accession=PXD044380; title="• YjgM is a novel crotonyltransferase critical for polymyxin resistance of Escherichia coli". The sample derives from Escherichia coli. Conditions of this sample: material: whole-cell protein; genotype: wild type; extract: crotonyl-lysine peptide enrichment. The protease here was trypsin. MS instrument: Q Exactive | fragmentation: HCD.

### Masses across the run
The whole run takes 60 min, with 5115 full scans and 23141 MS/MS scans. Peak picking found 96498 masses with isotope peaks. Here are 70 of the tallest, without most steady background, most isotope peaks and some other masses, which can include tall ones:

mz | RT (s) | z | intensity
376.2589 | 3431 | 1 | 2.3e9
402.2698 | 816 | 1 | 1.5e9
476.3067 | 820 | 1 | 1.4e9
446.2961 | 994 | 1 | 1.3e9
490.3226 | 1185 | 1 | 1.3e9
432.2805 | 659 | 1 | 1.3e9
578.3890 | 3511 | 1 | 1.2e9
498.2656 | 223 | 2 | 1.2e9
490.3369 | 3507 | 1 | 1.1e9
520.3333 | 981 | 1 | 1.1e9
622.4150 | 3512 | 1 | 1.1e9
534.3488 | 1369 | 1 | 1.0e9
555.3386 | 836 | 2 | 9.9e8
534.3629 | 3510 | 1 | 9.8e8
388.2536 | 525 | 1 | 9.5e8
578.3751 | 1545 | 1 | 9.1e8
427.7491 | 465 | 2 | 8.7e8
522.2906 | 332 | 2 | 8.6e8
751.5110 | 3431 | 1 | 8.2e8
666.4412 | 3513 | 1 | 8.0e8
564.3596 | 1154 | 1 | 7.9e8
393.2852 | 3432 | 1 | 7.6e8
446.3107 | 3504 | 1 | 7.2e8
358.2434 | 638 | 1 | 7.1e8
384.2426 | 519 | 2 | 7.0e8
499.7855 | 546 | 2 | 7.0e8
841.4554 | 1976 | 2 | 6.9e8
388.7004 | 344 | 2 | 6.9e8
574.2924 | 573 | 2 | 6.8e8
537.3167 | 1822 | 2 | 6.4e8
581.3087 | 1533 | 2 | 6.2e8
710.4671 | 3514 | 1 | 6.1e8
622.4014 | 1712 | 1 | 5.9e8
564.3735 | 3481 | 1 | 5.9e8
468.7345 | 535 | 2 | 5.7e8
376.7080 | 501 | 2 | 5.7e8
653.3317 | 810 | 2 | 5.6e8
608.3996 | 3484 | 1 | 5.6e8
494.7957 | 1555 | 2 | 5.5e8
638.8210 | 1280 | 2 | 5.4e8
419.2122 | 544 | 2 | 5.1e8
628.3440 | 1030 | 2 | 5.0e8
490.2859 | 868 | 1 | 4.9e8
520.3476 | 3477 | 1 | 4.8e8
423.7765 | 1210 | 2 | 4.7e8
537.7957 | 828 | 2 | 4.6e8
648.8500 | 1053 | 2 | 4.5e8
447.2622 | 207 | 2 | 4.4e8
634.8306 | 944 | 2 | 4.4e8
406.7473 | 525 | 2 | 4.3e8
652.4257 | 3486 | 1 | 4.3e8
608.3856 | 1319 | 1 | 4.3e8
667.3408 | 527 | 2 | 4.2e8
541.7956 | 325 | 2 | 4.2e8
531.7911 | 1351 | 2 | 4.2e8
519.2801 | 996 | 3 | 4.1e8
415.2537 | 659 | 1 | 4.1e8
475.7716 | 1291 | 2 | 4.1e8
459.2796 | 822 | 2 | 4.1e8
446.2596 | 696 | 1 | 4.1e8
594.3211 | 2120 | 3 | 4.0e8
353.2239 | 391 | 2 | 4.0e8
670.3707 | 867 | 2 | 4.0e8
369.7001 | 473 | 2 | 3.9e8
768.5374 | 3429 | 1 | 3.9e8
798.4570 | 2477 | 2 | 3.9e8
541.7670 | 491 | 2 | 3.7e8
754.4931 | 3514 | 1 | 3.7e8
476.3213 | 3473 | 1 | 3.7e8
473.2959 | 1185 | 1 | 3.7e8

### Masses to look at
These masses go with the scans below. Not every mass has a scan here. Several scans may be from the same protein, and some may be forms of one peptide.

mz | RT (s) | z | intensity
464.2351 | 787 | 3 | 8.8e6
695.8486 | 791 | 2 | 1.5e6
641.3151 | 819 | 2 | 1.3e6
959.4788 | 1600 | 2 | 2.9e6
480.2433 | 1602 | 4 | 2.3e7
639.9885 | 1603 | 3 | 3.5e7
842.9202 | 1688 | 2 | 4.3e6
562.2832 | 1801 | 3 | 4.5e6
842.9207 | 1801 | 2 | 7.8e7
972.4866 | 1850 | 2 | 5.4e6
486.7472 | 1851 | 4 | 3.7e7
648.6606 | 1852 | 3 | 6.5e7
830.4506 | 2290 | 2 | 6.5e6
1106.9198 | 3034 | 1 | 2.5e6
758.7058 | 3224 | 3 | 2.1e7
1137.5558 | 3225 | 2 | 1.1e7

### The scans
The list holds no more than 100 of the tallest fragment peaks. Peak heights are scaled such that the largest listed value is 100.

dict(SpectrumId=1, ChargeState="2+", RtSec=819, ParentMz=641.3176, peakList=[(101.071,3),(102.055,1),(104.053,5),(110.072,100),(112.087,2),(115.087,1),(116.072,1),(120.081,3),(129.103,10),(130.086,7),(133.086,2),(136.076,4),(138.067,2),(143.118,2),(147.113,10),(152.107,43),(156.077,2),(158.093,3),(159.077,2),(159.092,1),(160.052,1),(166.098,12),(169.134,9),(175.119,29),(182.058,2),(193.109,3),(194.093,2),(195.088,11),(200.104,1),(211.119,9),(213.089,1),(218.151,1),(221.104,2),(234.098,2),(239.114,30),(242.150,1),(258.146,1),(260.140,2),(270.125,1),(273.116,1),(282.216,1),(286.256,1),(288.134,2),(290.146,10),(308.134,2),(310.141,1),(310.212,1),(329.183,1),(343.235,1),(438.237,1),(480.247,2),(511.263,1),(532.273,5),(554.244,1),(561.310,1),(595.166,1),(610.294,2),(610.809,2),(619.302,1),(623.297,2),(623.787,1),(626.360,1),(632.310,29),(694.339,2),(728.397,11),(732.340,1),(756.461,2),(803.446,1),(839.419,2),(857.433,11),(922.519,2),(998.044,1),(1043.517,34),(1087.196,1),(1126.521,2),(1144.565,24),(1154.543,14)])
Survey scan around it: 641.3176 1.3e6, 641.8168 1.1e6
Assigned peaks:
110.072: immonium H
1043.517: y7
239.114: b2
175.119: y1
632.310: prec-H2O²⁺
1144.565: y8
857.433: y6
728.397: y5
290.146: y2
211.119: a2
532.273: y4
158.093: y1-NH3
221.104: b2-H2O
112.087: immonium R-NH3
839.419: y6-H2O
260.140: int. TW-CO
288.134: int. TW
310.212: int. K[Crotonyl]L
732.340: b5-H2O
270.125: int. TW-H2O
159.092: immonium W
102.055: immonium E
282.216: int. K[Crotonyl]L-CO
273.116: y2-NH3
Plausible peptides:
1) HTWEK[Crotonyl]LEDR	0.99
From: 7-carboxy-7-deazaguanine synthase (queE, P64555)

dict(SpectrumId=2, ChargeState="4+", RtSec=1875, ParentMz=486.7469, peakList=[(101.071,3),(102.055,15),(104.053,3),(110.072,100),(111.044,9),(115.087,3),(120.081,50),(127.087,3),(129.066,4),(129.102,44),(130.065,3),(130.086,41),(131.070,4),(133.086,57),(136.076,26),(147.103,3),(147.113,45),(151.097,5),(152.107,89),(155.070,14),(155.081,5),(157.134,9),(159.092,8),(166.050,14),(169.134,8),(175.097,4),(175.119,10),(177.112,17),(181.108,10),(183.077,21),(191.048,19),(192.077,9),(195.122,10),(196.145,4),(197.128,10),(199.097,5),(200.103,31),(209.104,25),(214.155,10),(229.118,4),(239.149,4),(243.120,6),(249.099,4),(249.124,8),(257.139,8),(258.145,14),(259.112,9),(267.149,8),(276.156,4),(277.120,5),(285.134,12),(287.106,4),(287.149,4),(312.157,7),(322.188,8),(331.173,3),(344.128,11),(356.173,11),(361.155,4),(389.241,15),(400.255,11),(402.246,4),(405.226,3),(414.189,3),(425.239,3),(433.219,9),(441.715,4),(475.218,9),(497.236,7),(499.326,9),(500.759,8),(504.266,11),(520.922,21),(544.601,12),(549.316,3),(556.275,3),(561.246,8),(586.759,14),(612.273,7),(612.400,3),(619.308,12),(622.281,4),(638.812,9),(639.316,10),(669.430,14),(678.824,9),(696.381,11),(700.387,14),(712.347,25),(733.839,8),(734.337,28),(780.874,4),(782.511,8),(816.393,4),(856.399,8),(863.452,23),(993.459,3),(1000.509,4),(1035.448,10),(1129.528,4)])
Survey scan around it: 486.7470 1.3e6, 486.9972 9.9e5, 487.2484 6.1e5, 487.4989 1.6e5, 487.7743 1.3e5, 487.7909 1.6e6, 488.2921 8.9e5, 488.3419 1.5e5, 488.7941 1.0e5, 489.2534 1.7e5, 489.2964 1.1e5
Assigned peaks:
110.072: immonium H
120.081: immonium F
147.113: y1
129.102: y1-H2O
130.086: y1-NH3
200.103: b2
136.076: immonium Y
712.347: y10²⁺
863.452: y6
183.077: b2-NH3
520.922: y11³⁺
102.055: immonium E
389.241: y3
258.145: y2-H2O
700.387: y5
544.601: y12³⁺
504.266: y4
356.173: int. AHF
195.122: y3²⁺
639.316: y9²⁺ 13C
475.218: int. YK[Crotonyl]D
638.812: y9²⁺
322.188: int. IAH
500.759: y7²⁺
561.246: int. HFFE
612.273: int. HYK[Crotonyl]D
780.874: y11²⁺
1000.509: y7
276.156: y2
816.393: y12²⁺
556.275: y8-H2O²⁺
425.239: int. K[Crotonyl]DL
101.071: immonium Q
Plausible peptides:
1) AQIAHFFEHYK[Crotonyl]DLEK	0.99
From: Inorganic pyrophosphatase (ppa, P0A7B0)

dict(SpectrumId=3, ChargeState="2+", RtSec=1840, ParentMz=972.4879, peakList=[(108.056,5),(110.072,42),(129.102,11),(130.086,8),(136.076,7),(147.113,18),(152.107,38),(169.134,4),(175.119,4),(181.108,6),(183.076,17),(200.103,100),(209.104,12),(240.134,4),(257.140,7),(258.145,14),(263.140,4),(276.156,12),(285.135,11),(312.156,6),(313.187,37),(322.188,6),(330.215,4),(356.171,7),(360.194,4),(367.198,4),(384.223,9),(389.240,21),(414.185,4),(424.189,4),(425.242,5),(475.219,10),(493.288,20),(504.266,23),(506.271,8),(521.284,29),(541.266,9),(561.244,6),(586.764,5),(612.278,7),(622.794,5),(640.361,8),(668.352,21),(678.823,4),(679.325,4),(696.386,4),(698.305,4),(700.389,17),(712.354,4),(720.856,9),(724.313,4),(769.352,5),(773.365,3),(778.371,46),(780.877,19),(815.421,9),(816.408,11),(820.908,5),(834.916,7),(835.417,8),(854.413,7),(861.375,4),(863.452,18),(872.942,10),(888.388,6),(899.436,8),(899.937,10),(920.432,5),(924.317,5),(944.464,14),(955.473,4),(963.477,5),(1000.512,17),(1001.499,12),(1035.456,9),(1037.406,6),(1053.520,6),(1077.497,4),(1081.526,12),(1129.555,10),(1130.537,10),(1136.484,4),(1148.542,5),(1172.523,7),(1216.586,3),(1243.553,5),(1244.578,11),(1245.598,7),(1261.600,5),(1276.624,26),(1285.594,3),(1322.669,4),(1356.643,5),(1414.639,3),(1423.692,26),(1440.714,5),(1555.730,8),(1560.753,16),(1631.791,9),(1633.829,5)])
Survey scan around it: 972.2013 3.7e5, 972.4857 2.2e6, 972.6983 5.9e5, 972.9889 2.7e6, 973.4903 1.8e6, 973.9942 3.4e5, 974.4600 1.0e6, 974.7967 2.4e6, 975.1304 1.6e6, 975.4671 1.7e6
The same neutral mass as scan 2, at another charge. The peaks in common include that scan's y2, y3, y4, y5, y6, y7, y10²⁺ and y11²⁺.
Assigned peaks:
200.103: b2
778.371: b12²⁺
110.072: immonium H
313.187: b3
521.284: b5
1423.692: y10
1276.624: y9
504.266: y4
389.240: y3
668.352: b6
493.288: a5
780.877: y11²⁺
863.452: y6
147.113: y1
183.076: b2-NH3
1000.512: y7
700.389: y5
1560.753: y11
944.464: b8
258.145: y2-H2O
1081.526: b9
276.156: y2
209.104: int. AH
129.102: y1-H2O
285.135: int. HF
1244.578: b10
475.219: int. YK[Crotonyl]D
1129.555: y8
899.937: b14²⁺ 13C
872.942: y13²⁺
815.421: b7
384.223: b4
541.266: b9²⁺
720.856: b11²⁺
1631.791: y12
640.361: a6
835.417: b13²⁺ 13C
1555.730: b12
130.086: y1-NH3
899.436: b14²⁺
136.076: immonium Y
257.140: int. HF-CO
834.916: b13²⁺
356.171: int. AHF
612.278: int. HYK[Crotonyl]D
322.188: int. IAH
312.156: int. K[Crotonyl]D
181.108: int. AH-CO
561.244: int. HFFE
963.477: prec-H2O²⁺
1440.714: b11
425.242: int. K[Crotonyl]DL
622.794: b10²⁺
367.198: b4-NH3
360.194: int. YK[Crotonyl]
712.354: y10²⁺
424.189: int. FFE
1216.586: a10
Plausible peptides:
1) AQIAHFFEHYK[Crotonyl]DLEK	0.99
From: Inorganic pyrophosphatase (ppa, P0A7B0)

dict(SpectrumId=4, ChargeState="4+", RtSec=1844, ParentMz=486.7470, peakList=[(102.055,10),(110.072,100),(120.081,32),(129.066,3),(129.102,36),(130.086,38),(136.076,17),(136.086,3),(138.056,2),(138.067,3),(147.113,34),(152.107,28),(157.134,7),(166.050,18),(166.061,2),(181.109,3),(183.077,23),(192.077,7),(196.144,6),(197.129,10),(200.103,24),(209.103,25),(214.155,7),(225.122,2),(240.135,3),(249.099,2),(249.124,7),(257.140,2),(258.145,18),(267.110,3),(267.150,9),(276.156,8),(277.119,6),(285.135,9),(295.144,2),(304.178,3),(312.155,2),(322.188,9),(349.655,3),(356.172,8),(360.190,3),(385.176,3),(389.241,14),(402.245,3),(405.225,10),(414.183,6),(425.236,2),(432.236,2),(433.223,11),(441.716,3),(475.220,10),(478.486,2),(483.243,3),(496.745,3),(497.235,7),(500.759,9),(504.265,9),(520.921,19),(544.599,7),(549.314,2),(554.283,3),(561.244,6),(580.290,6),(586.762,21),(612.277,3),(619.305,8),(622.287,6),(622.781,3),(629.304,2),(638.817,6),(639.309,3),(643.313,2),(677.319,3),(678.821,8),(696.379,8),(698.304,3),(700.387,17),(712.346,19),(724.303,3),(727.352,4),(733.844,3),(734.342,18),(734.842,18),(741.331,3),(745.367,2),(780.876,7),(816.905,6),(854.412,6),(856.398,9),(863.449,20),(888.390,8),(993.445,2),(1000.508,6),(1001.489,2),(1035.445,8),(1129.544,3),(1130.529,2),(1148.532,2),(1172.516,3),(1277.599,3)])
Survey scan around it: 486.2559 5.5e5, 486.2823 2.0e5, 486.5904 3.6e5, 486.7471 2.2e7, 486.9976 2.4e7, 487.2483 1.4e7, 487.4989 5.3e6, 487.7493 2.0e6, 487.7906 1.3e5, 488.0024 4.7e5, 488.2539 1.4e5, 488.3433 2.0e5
Same precursor as scan 2. The peaks in common include that scan's y6, y7, y7²⁺, y9²⁺, y10²⁺, y11²⁺, y11³⁺ and y12³⁺.
Assigned peaks:
110.072: immonium H
130.086: y1-NH3
129.102: y1-H2O
147.113: y1
120.081: immonium F
209.103: int. AH
200.103: b2
183.077: b2-NH3
863.449: y6
520.921: y11³⁺
712.346: y10²⁺
258.145: y2-H2O
136.076: immonium Y
700.387: y5
389.241: y3
102.055: immonium E
475.220: int. YK[Crotonyl]D
285.135: int. HF
322.188: int. IAH
504.265: y4
500.759: y7²⁺
267.150: int. FF-CO
276.156: y2
356.172: int. AHF
780.876: y11²⁺
249.124: int. FE-CO
544.599: y12³⁺
561.244: int. HFFE
638.817: y9²⁺
1000.508: y7
277.119: int. FE
612.277: int. HYK[Crotonyl]D
554.283: int. K[Crotonyl]DLE
181.109: int. AH-CO
1129.544: y8
360.190: int. YK[Crotonyl]
267.110: int. EH
249.099: int. EH-H2O
257.140: int. HF-CO
425.236: int. K[Crotonyl]DL
312.155: int. K[Crotonyl]D
295.144: int. FF
Plausible peptides:
1) AQIAHFFEHYK[Crotonyl]DLEK	0.99
From: Inorganic pyrophosphatase (ppa, P0A7B0)

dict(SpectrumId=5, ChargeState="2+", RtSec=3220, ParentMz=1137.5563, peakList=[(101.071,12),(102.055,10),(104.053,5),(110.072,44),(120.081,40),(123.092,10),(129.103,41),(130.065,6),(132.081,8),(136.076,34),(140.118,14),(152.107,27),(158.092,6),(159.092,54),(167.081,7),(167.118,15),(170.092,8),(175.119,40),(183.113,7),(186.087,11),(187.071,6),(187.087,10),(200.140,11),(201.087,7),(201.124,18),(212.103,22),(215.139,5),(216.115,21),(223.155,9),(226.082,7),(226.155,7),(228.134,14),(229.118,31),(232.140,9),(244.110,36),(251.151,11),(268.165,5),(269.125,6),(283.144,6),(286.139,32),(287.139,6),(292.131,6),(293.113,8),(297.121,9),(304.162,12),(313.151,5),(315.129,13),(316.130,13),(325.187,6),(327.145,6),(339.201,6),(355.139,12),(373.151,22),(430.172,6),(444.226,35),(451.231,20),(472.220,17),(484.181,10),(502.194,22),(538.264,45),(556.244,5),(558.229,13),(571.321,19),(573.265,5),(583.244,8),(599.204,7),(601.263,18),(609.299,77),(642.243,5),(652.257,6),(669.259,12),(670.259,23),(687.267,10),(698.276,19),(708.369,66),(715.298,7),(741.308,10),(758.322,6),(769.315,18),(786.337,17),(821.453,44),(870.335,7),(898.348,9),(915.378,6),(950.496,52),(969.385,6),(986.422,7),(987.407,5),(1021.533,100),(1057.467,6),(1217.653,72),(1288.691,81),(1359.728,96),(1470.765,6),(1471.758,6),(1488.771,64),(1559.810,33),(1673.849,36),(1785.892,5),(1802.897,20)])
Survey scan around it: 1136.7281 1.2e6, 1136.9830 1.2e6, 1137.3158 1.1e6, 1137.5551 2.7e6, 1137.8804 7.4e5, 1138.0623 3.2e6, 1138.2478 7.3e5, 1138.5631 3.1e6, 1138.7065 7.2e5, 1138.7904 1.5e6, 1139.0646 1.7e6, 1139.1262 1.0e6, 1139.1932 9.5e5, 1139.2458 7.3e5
Assigned peaks:
1021.533: y9
1359.728: y12
1288.691: y11
609.299: y5
1217.653: y10
708.369: y6
1488.771: y13
159.092: immonium W
950.496: y8
538.264: y4
821.453: y7
175.119: y1
120.081: immonium F
244.110: int. GW
1673.849: y15
444.226: a4
1559.810: y14
286.139: b3
229.118: b2
502.194: int. EGWE
373.151: int. EGW
216.115: int. GW-CO
451.231: y3
1802.897: y16
698.276: b6-NH3
201.124: a2
601.263: b5
769.315: b7-NH3
786.337: b7
472.220: b4
316.130: int. WE
315.129: int. ENA
304.162: y2
355.139: int. EGW-H2O
186.087: int. NA
102.055: immonium E
297.121: int. ENA-H2O
986.422: b9
201.087: int. AE
715.298: b6
915.378: b8
1471.758: y13-H2O 13C
158.092: y1-NH3
1057.467: b10
430.172: int. WEN
339.201: int. AAK[Crotonyl]
187.071: int. EG
287.139: y2-NH3
1470.765: y13-H2O
573.265: a5
268.165: int. AK[Crotonyl]
Plausible peptides:
1) VEGWENAEAAK[Crotonyl]AEIVASFER	0.99
From: Inorganic pyrophosphatase (ppa, P0A7B0)

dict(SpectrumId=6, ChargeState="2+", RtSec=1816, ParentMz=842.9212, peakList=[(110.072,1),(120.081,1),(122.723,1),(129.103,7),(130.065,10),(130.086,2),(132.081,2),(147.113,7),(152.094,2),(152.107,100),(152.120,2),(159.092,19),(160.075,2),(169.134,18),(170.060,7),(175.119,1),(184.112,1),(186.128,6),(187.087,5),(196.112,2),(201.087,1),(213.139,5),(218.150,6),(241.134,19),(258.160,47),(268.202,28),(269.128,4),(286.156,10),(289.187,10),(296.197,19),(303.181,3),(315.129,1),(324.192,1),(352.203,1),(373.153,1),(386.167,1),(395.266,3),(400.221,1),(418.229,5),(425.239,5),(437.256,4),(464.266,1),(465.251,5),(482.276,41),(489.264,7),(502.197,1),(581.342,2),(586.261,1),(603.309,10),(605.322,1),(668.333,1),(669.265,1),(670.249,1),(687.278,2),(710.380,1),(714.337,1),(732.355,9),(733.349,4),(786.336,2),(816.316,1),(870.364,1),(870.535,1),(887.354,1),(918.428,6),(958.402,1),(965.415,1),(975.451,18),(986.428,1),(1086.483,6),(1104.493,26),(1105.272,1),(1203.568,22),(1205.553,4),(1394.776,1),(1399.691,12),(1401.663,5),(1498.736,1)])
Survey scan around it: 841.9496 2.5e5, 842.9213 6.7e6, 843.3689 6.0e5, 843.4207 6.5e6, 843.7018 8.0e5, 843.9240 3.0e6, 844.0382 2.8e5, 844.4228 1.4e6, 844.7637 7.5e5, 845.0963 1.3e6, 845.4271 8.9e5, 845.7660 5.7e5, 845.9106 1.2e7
Assigned peaks:
258.160: a2
482.276: b3
268.202: int. VK[Crotonyl]-CO
1104.493: y10
1203.568: y11
159.092: immonium W
296.197: int. VK[Crotonyl]
975.451: y9
1399.691: y12
286.156: b2
603.309: y6
289.187: y3
732.355: y7
147.113: y1
129.103: y1-H2O
489.264: y5
218.150: y2
1086.483: y10-H2O
918.428: y8
465.251: b3-NH3
418.229: y4
425.239: int. K[Crotonyl]VE
395.266: int. VK[Crotonyl]V
581.342: b4
130.086: y1-NH3
201.087: int. AE
373.153: int. EGW
714.337: y7-H2O
1498.736: y13
400.221: y4-H2O
315.129: int. ENA
464.266: b3-H2O
710.380: b5
386.167: int. NAEA
Plausible peptides:
1) WVK[Crotonyl]VEGWENAEAAK	0.99
From: Inorganic pyrophosphatase (ppa, P0A7B0)

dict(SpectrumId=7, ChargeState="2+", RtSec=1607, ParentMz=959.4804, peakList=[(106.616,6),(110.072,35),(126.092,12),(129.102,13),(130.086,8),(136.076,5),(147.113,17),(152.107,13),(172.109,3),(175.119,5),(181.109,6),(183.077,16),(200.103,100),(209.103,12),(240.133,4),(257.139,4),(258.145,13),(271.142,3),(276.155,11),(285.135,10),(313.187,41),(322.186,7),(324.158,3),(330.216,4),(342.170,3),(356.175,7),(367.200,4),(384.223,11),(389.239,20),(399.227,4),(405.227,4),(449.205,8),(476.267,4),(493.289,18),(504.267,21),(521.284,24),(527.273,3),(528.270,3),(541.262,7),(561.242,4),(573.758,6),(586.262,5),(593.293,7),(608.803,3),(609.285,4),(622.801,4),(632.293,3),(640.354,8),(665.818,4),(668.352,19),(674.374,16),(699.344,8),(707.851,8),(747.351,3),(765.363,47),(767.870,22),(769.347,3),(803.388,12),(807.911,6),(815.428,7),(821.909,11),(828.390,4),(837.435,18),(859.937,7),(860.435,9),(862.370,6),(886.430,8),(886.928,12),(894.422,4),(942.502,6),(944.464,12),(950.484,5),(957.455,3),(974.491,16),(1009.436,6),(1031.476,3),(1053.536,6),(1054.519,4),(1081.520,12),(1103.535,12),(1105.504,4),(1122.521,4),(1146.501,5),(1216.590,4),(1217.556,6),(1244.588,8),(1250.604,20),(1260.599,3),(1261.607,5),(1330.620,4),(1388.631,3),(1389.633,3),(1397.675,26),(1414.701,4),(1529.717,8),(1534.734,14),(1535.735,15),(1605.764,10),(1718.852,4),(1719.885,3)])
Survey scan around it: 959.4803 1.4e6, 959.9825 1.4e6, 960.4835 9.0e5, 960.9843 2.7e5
Against scan 2, the neutral mass is about 26.01 Da lighter. Recurring here: that scan's b2, y1, y2, y3 and y4. Moved by the same mass, divided by the ion's charge: scan 2's y5 to 674.374, y6 to 837.435, y7 to 974.491, y10²⁺ to 699.344, y11²⁺ to 767.870.
Assigned peaks:
200.103: b2
765.363: b12²⁺
313.187: b3
110.072: immonium H
1397.675: y10
521.284: b5
767.870: y11²⁺
504.267: y4
389.239: y3
1250.604: y9
668.352: b6
493.289: a5
837.435: y6
147.113: y1
674.374: y5
183.077: b2-NH3
974.491: y7
1535.735: y11 13C
1534.734: y11
129.102: y1-H2O
258.145: y2-H2O
886.928: b14²⁺ 13C
944.464: b8
126.092: immonium K(ac)-NH3
209.103: int. AH
1103.535: y8
803.388: y12²⁺
1081.520: b9
821.909: b13²⁺
276.155: y2
384.223: b4
285.135: int. HF
1605.764: y12
860.435: y13²⁺ 13C
1244.588: b10
707.851: b11²⁺
886.430: b14²⁺
130.086: y1-NH3
1529.717: b12
449.205: int. YK[Acetyl]D
640.354: a6
699.344: y10²⁺
815.428: b7
322.186: int. IAH
541.262: b9²⁺
356.175: int. AHF
859.937: y13²⁺
181.109: int. AH-CO
136.076: immonium Y
586.262: int. HYK[Acetyl]D
1414.701: b11
257.139: int. HF-CO
1216.590: a10
561.242: int. HFFE
622.801: b10²⁺
1718.852: y13
367.200: b4-NH3
399.227: int. K[Acetyl]DL
172.109: a2
528.270: int. K[Acetyl]DLE
Plausible peptides:
1) AQIAHFFEHYK[Acetyl]DLEK	0.90
From: Inorganic pyrophosphatase (ppa, P0A7B0)

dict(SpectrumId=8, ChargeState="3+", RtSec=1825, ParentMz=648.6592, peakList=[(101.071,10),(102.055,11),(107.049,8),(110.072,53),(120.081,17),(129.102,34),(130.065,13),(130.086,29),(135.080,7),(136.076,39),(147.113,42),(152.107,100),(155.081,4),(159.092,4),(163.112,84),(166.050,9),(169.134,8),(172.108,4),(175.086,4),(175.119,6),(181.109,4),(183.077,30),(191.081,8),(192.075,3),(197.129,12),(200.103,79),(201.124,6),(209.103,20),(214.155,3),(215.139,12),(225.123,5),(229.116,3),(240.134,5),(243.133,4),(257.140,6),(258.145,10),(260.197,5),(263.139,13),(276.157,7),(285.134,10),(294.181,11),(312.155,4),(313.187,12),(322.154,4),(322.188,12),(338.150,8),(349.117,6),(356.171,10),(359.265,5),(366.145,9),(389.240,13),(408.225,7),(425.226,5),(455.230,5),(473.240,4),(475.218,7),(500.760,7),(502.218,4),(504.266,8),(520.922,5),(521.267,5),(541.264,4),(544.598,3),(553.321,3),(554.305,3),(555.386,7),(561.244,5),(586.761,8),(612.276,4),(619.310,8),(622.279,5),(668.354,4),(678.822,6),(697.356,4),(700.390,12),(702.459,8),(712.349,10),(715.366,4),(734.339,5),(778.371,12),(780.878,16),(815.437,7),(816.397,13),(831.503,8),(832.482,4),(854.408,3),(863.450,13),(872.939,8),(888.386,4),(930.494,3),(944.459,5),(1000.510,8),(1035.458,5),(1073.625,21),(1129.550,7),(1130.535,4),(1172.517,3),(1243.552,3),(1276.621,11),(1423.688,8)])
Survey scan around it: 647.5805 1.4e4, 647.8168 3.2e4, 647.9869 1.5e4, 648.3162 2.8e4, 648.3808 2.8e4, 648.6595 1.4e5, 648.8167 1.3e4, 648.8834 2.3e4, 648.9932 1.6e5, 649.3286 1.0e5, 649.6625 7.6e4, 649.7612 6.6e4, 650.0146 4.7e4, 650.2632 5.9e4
Same neutral mass as scan 2, in a different charge state. The peaks in common include scan 2's y5, y6, y7, y7²⁺, y10²⁺, y11²⁺, y12²⁺ and y12³⁺.
Assigned peaks:
200.103: b2
110.072: immonium H
147.113: y1
136.076: immonium Y
129.102: y1-H2O
183.077: b2-NH3
130.086: y1-NH3
209.103: int. AH
120.081: immonium F
780.878: y11²⁺
863.450: y6
816.397: y12²⁺
389.240: y3
322.188: int. IAH
313.187: b3
778.371: b12²⁺
700.390: y5
215.139: int. LE-CO
1276.621: y9
102.055: immonium E
101.071: immonium Q
712.349: y10²⁺
258.145: y2-H2O
356.171: int. AHF
285.134: int. HF
504.266: y4
872.939: y13²⁺
1423.688: y10
1000.510: y7
276.157: y2
475.218: int. YK[Crotonyl]D
1129.550: y8
500.760: y7²⁺
201.124: int. DL-CO
257.140: int. HF-CO
225.123: int. LE-H2O
944.459: b8
561.244: int. HFFE
243.133: int. LE
172.108: a2
181.109: int. AH-CO
668.354: b6
541.264: b9²⁺
312.155: int. K[Crotonyl]D
612.276: int. HYK[Crotonyl]D
229.116: int. DL
544.598: y12³⁺
Plausible peptides:
1) AQIAHFFEHYK[Crotonyl]DLEK	0.99
From: Inorganic pyrophosphatase (ppa, P0A7B0)

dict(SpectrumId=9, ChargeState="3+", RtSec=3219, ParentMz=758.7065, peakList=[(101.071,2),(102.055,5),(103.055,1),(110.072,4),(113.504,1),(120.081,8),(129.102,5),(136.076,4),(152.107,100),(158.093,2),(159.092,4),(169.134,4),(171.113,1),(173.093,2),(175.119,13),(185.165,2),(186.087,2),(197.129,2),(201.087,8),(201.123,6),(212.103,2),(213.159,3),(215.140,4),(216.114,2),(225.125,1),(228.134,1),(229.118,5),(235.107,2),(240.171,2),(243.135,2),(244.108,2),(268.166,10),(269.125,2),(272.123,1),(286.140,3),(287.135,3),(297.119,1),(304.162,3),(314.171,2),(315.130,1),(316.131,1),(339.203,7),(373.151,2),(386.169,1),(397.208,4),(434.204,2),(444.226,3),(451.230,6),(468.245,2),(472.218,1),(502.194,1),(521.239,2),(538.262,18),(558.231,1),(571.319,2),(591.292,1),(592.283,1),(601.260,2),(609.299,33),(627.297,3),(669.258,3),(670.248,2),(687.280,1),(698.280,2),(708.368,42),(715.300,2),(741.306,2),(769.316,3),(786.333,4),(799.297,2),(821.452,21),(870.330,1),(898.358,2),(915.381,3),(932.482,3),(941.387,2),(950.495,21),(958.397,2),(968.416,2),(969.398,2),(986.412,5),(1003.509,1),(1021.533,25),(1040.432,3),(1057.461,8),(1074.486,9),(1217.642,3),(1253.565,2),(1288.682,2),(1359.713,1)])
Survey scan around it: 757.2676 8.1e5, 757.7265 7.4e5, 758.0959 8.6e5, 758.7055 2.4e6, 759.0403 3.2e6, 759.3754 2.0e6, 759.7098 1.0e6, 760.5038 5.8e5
Same neutral mass as scan 5, in a different charge state and at about the same time. Recurring here: scan 5's y5, y6, y7, y8, y9, y10, y11 and y12.
Assigned peaks:
708.368: y6
609.299: y5
1021.533: y9
821.452: y7
950.495: y8
538.262: y4
175.119: y1
268.166: int. AK[Crotonyl]
1057.461: b10
201.087: int. AE
120.081: immonium F
339.203: int. AAK[Crotonyl]
451.230: y3
201.123: a2
229.118: b2
102.055: immonium E
986.412: b9
215.140: int. EI-CO
397.208: int. K[Crotonyl]AE
159.092: immonium W
786.333: b7
769.316: b7-NH3
915.381: b8
1217.642: y10
627.297: b11²⁺
1040.432: b10-NH3
304.162: y2
444.226: a4
932.482: y8-H2O
287.135: y2-NH3
213.159: int. IV
286.140: b3
240.171: int. AK[Crotonyl]-CO
173.093: int. AE-CO
186.087: int. NA
601.260: b5
158.093: y1-NH3
698.280: b6-NH3
243.135: int. EI
185.165: int. IV-CO
434.204: y3-NH3
1288.682: y11
898.358: b8-NH3
373.151: int. EGW
244.108: int. GW
235.107: int. SF
715.300: b6
468.245: int. EAAK[Crotonyl]
968.416: b9-H2O
314.171: int. AEI
969.398: b9-NH3
521.239: y4-NH3
216.114: int. GW-CO
171.113: int. VA
502.194: int. EGWE
472.218: b4
316.131: int. WE
297.119: int. ENA-H2O
591.292: y5-H2O
386.169: int. NAEA
272.123: int. AEA
1359.713: y12
315.130: int. ENA
225.125: int. EI-H2O
Plausible peptides:
1) VEGWENAEAAK[Crotonyl]AEIVASFER	0.99
From: Inorganic pyrophosphatase (ppa, P0A7B0)

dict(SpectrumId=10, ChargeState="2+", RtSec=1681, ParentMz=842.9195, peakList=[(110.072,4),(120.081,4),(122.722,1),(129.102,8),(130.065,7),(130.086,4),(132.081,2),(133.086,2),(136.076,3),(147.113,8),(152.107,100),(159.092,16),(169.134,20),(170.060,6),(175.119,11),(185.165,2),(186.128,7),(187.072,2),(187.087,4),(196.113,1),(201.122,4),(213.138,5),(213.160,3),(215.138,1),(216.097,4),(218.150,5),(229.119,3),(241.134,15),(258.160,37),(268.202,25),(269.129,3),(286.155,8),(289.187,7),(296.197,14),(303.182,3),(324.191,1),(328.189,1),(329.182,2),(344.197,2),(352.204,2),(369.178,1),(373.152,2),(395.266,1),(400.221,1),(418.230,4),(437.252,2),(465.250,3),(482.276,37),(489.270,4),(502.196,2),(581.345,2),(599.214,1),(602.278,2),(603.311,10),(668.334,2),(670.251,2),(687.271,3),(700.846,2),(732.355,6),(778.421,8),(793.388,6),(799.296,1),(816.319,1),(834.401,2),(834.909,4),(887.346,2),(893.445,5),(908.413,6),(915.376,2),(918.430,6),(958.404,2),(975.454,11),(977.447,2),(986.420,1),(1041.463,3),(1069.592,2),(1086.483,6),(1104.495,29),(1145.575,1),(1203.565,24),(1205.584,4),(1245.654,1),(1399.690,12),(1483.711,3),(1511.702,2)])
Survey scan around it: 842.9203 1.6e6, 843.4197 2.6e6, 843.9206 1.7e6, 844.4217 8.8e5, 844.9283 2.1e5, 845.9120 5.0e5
The same precursor as scan 6, but 2 min earlier. Shared peaks include scan 6's y5, y6, y7, y8, y9, y10, y11 and y12.
Assigned peaks:
258.160: a2
482.276: b3
1104.495: y10
268.202: int. VK[Crotonyl]-CO
1203.565: y11
159.092: immonium W
296.197: int. VK[Crotonyl]
1399.690: y12
975.454: y9
603.311: y6
129.102: y1-H2O
286.155: b2
147.113: y1
289.187: y3
1086.483: y10-H2O
918.430: y8
732.355: y7
218.150: y2
418.230: y4
489.270: y5
834.909: prec-NH3²⁺ 13C
201.122: y2-NH3
130.086: y1-NH3
465.250: b3-NH3
229.119: int. VE
834.401: prec-NH3²⁺
502.196: int. EGWE
581.345: b4
373.152: int. EGW
187.072: int. EG
400.221: y4-H2O
395.266: int. VK[Crotonyl]V
Plausible peptides:
1) WVK[Crotonyl]VEGWENAEAAK	0.99
From: Inorganic pyrophosphatase (ppa, P0A7B0)

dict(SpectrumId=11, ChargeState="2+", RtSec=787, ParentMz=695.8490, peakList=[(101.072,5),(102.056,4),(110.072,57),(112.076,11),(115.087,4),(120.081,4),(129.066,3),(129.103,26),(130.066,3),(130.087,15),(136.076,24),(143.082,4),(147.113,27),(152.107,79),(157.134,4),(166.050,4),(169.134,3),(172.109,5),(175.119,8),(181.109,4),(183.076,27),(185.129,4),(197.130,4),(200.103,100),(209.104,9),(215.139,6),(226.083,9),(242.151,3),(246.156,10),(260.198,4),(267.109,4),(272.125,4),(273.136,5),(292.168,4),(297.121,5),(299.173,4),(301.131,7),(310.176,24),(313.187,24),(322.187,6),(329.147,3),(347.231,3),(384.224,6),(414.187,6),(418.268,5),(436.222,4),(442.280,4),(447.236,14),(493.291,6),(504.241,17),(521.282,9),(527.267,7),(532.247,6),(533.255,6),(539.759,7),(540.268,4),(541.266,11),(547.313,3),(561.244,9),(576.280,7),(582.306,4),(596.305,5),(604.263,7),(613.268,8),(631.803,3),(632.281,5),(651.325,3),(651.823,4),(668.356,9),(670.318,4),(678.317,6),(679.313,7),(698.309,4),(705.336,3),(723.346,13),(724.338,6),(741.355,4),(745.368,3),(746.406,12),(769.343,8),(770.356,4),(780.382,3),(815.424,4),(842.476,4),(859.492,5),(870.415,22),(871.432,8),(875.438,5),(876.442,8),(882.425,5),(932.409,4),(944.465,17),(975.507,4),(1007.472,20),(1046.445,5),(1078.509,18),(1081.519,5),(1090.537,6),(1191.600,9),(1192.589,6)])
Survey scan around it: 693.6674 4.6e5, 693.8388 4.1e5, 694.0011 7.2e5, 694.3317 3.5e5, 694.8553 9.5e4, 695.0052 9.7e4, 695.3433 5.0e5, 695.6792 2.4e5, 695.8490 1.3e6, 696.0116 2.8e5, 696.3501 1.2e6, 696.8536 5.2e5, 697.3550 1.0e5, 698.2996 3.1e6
Relative to scan 7, the neutral mass is about 527.26 Da lighter. The peaks in common include that scan's b4, b5, b6, b7, b8, b9, b9²⁺ and y1. Moved by the same mass: that scan's y6 to 310.176 (y2 here), y7 to 447.236 (y3 here), y8 to 576.280 (y4 here), y9 to 723.346 (y5 here), y10 to 870.415 (y6 here).
Assigned peaks:
200.103: b2
110.072: immonium H
183.076: b2-NH3
147.113: y1
129.103: y1-H2O
310.176: y2
313.187: b3
136.076: immonium Y
870.415: y6
1007.472: y7
1078.509: y8
944.465: b8
504.241: y7²⁺
130.087: y1-NH3
447.236: y3
723.346: y5
541.266: b9²⁺
561.244: int. HFFE
209.104: int. AH
521.282: b5
1191.600: y9
668.356: b6
539.759: y8²⁺
576.280: y4
301.131: int. HY
493.291: a5
384.224: b4
322.187: int. IAH
273.136: int. HY-CO
101.072: immonium Q
596.305: y9²⁺
1081.519: b9
172.109: a2
157.134: int. IA-CO
120.081: immonium F
292.168: y2-H2O
651.823: y10-NH3²⁺
815.424: b7
181.109: int. AH-CO
102.056: immonium E
267.109: int. EH
185.129: int. IA
651.325: b6-NH3
242.151: int. QI
705.336: y5-H2O
Plausible peptides:
1) AQIAHFFEHYK	0.99
From: Inorganic pyrophosphatase (ppa, P0A7B0)

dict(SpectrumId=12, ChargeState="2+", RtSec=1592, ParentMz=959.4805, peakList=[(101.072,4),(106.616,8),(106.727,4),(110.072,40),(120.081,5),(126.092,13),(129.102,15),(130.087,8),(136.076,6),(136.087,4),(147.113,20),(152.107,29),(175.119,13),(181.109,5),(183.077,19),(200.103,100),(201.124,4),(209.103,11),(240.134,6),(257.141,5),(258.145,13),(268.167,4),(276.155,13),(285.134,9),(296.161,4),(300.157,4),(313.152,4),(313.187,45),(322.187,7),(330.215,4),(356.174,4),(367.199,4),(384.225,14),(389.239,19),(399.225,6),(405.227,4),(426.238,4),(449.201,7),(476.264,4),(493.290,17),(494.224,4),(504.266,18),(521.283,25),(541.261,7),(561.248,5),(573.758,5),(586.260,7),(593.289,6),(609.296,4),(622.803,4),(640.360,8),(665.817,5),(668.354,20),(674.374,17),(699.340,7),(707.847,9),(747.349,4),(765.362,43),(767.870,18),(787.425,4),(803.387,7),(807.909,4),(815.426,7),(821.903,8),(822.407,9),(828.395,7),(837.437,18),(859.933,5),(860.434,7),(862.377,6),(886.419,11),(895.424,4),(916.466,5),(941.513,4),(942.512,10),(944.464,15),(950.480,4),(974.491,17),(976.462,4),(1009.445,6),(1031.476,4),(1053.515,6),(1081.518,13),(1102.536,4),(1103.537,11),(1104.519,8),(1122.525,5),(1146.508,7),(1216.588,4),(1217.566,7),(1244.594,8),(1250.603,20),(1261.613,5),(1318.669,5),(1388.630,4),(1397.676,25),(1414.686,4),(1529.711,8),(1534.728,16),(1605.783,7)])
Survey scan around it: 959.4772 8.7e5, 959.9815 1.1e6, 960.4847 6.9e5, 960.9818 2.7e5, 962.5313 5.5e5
The same precursor as scan 7 and at about the same time. The peaks in common include that scan's y9, y10, y10²⁺, y11, y11²⁺, y12, y12²⁺ and y13²⁺.
Assigned peaks:
200.103: b2
313.187: b3
765.362: b12²⁺
110.072: immonium H
521.283: b5
1397.676: y10
147.113: y1
668.354: b6
1250.603: y9
389.239: y3
183.077: b2-NH3
837.437: y6
767.870: y11²⁺
504.266: y4
674.374: y5
974.491: y7
493.290: a5
1534.728: y11
944.464: b8
129.102: y1-H2O
384.225: b4
126.092: immonium K(ac)-NH3
258.145: y2-H2O
276.155: y2
1081.518: b9
209.103: int. AH
886.419: b14²⁺
1103.537: y8
707.847: b11²⁺
822.407: b13²⁺ 13C
285.134: int. HF
130.087: y1-NH3
1529.711: b12
1244.594: b10
640.360: a6
821.903: b13²⁺
803.387: y12²⁺
1605.783: y12
699.340: y10²⁺
815.426: b7
449.201: int. YK[Acetyl]D
541.261: b9²⁺
322.187: int. IAH
860.434: y13²⁺ 13C
586.260: int. HYK[Acetyl]D
136.076: immonium Y
399.225: int. K[Acetyl]DL
916.466: a8
561.248: int. HFFE
257.141: int. HF-CO
181.109: int. AH-CO
120.081: immonium F
859.933: y13²⁺
950.480: prec-H2O²⁺
356.174: int. AHF
1414.686: b11
1216.588: a10
296.161: b3-NH3
787.425: a7
101.072: immonium Q
622.803: b10²⁺
367.199: b4-NH3
Plausible peptides:
1) AQIAHFFEHYK[Acetyl]DLEK	0.90
From: Inorganic pyrophosphatase (ppa, P0A7B0)

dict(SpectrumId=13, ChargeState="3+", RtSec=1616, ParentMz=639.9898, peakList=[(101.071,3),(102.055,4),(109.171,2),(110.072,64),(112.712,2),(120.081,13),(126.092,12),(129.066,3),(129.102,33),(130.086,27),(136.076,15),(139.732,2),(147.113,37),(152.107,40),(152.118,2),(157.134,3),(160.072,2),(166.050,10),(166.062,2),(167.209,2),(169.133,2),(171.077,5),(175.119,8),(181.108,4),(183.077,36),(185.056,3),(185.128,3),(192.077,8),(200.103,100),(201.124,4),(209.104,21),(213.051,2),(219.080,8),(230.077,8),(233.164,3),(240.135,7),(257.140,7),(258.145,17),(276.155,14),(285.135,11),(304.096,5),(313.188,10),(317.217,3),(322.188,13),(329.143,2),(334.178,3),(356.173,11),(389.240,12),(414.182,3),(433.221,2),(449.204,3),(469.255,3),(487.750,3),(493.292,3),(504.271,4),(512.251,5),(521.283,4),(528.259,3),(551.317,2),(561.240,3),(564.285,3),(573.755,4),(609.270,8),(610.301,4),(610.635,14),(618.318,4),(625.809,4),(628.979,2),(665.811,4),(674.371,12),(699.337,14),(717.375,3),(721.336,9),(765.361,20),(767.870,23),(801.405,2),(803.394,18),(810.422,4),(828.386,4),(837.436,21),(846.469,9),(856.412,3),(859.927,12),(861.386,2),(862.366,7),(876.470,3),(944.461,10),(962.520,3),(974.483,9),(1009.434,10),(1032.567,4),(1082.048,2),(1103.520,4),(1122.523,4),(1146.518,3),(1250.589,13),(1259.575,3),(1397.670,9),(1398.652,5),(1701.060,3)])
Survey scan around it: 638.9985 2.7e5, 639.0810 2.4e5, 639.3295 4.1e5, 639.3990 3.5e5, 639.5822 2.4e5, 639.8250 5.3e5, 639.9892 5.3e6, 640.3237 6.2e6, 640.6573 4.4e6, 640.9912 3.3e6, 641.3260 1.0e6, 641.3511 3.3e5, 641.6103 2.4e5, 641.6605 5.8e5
The same neutral mass as scan 12, in a different charge state and at about the same time. Recurring here: scan 12's y7, y8, y9, y10, y10²⁺, y11²⁺, y12²⁺ and y13²⁺.
Assigned peaks:
200.103: b2
110.072: immonium H
147.113: y1
183.077: b2-NH3
129.102: y1-H2O
130.086: y1-NH3
767.870: y11²⁺
837.436: y6
209.104: int. AH
765.361: b12²⁺
803.394: y12²⁺
258.145: y2-H2O
136.076: immonium Y
276.155: y2
699.337: y10²⁺
322.188: int. IAH
120.081: immonium F
1250.589: y9
389.240: y3
126.092: immonium K(ac)-NH3
859.927: y13²⁺
674.371: y5
356.173: int. AHF
285.135: int. HF
944.461: b8
313.188: b3
974.483: y7
1397.670: y10
257.140: int. HF-CO
102.055: immonium E
521.283: b5
1103.520: y8
181.108: int. AH-CO
625.809: y9²⁺
504.271: y4
487.750: y7²⁺
449.204: int. YK[Acetyl]D
157.134: int. IA-CO
493.292: a5
185.128: int. IA
469.255: int. IAHF
101.071: immonium Q
334.178: int. YK[Acetyl]
Plausible peptides:
1) AQIAHFFEHYK[Acetyl]DLEK	0.90
From: Inorganic pyrophosphatase (ppa, P0A7B0)

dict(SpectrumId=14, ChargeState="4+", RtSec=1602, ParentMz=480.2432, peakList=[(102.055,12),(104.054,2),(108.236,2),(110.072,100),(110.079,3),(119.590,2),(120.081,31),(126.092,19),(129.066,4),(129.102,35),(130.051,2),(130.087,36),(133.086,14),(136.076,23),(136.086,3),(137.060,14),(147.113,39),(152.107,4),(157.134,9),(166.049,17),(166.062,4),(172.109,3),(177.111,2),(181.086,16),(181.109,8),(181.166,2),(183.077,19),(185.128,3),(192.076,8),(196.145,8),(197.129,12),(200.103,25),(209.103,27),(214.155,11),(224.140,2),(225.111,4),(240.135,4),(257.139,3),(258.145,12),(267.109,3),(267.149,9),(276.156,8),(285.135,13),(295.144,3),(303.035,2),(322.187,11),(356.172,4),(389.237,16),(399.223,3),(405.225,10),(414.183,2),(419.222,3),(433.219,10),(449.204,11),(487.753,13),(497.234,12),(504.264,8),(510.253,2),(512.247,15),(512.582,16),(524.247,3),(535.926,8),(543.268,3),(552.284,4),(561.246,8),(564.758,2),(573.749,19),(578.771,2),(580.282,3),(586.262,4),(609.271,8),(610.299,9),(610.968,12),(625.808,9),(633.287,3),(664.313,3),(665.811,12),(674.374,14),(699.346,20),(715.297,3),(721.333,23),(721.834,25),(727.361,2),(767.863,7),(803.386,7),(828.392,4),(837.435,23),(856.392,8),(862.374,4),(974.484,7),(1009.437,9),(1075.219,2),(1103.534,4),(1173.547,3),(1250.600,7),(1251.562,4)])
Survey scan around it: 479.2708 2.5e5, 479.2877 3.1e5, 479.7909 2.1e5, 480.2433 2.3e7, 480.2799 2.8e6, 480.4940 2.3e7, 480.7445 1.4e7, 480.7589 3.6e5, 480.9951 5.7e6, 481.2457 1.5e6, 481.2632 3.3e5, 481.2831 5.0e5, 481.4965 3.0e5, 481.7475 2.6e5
Same neutral mass as scan 7, in a different charge state and at about the same time. Recurring here: that scan's y5, y6, y7, y8, y9, y10²⁺, y11²⁺ and y12²⁺.
Assigned peaks:
110.072: immonium H
147.113: y1
130.087: y1-NH3
129.102: y1-H2O
120.081: immonium F
209.103: int. AH
200.103: b2
136.076: immonium Y
837.435: y6
699.346: y10²⁺
183.077: b2-NH3
126.092: immonium K(ac)-NH3
389.237: y3
512.582: y11³⁺ 13C
512.247: y11³⁺
674.374: y5
487.753: y7²⁺
285.135: int. HF
102.055: immonium E
258.145: y2-H2O
322.187: int. IAH
449.204: int. YK[Acetyl]D
625.808: y9²⁺
157.134: int. IA-CO
267.149: int. FF-CO
561.246: int. HFFE
535.926: y12³⁺
181.109: int. AH-CO
276.156: y2
504.264: y4
1250.600: y9
974.484: y7
803.386: y12²⁺
767.863: y11²⁺
356.172: int. AHF
1103.534: y8
586.262: int. HYK[Acetyl]D
419.222: y6²⁺
267.109: int. EH
257.139: int. HF-CO
399.223: int. K[Acetyl]DL
295.144: int. FF
543.268: y8-H2O²⁺
172.109: a2
185.128: int. IA
Plausible peptides:
1) AQIAHFFEHYK[Acetyl]DLEK	0.90
From: Inorganic pyrophosphatase (ppa, P0A7B0)

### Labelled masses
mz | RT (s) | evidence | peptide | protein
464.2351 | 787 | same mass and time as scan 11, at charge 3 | AQIAHFFEHYK | ppa
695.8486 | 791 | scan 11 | AQIAHFFEHYK | ppa
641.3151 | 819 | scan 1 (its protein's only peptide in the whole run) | HTWEK[Crotonyl]LEDR | queE (rests on one peptide)
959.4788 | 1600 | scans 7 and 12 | AQIAHFFEHYK[Acetyl]DLEK | ppa
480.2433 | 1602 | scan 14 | AQIAHFFEHYK[Acetyl]DLEK | ppa
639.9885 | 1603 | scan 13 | AQIAHFFEHYK[Acetyl]DLEK | ppa
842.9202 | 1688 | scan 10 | WVK[Crotonyl]VEGWENAEAAK | ppa
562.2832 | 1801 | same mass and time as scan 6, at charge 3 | WVK[Crotonyl]VEGWENAEAAK | ppa
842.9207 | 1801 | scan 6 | WVK[Crotonyl]VEGWENAEAAK | ppa
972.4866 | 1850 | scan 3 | AQIAHFFEHYK[Crotonyl]DLEK | ppa
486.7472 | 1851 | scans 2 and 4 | AQIAHFFEHYK[Crotonyl]DLEK | ppa
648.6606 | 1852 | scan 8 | AQIAHFFEHYK[Crotonyl]DLEK | ppa
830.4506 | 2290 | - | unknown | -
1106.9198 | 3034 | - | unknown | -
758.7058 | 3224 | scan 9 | VEGWENAEAAK[Crotonyl]AEIVASFER | ppa
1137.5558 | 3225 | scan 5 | VEGWENAEAAK[Crotonyl]AEIVASFER | ppa

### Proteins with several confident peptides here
- Scans 2, 3, 4, 5, 6, 7, 8, 9, 10, 11, 12, 13 and 14: 4 peptides of Inorganic pyrophosphatase (ppa, P0A7B0). These scans cover residues 133-147 and 150-172 of its 176 residues.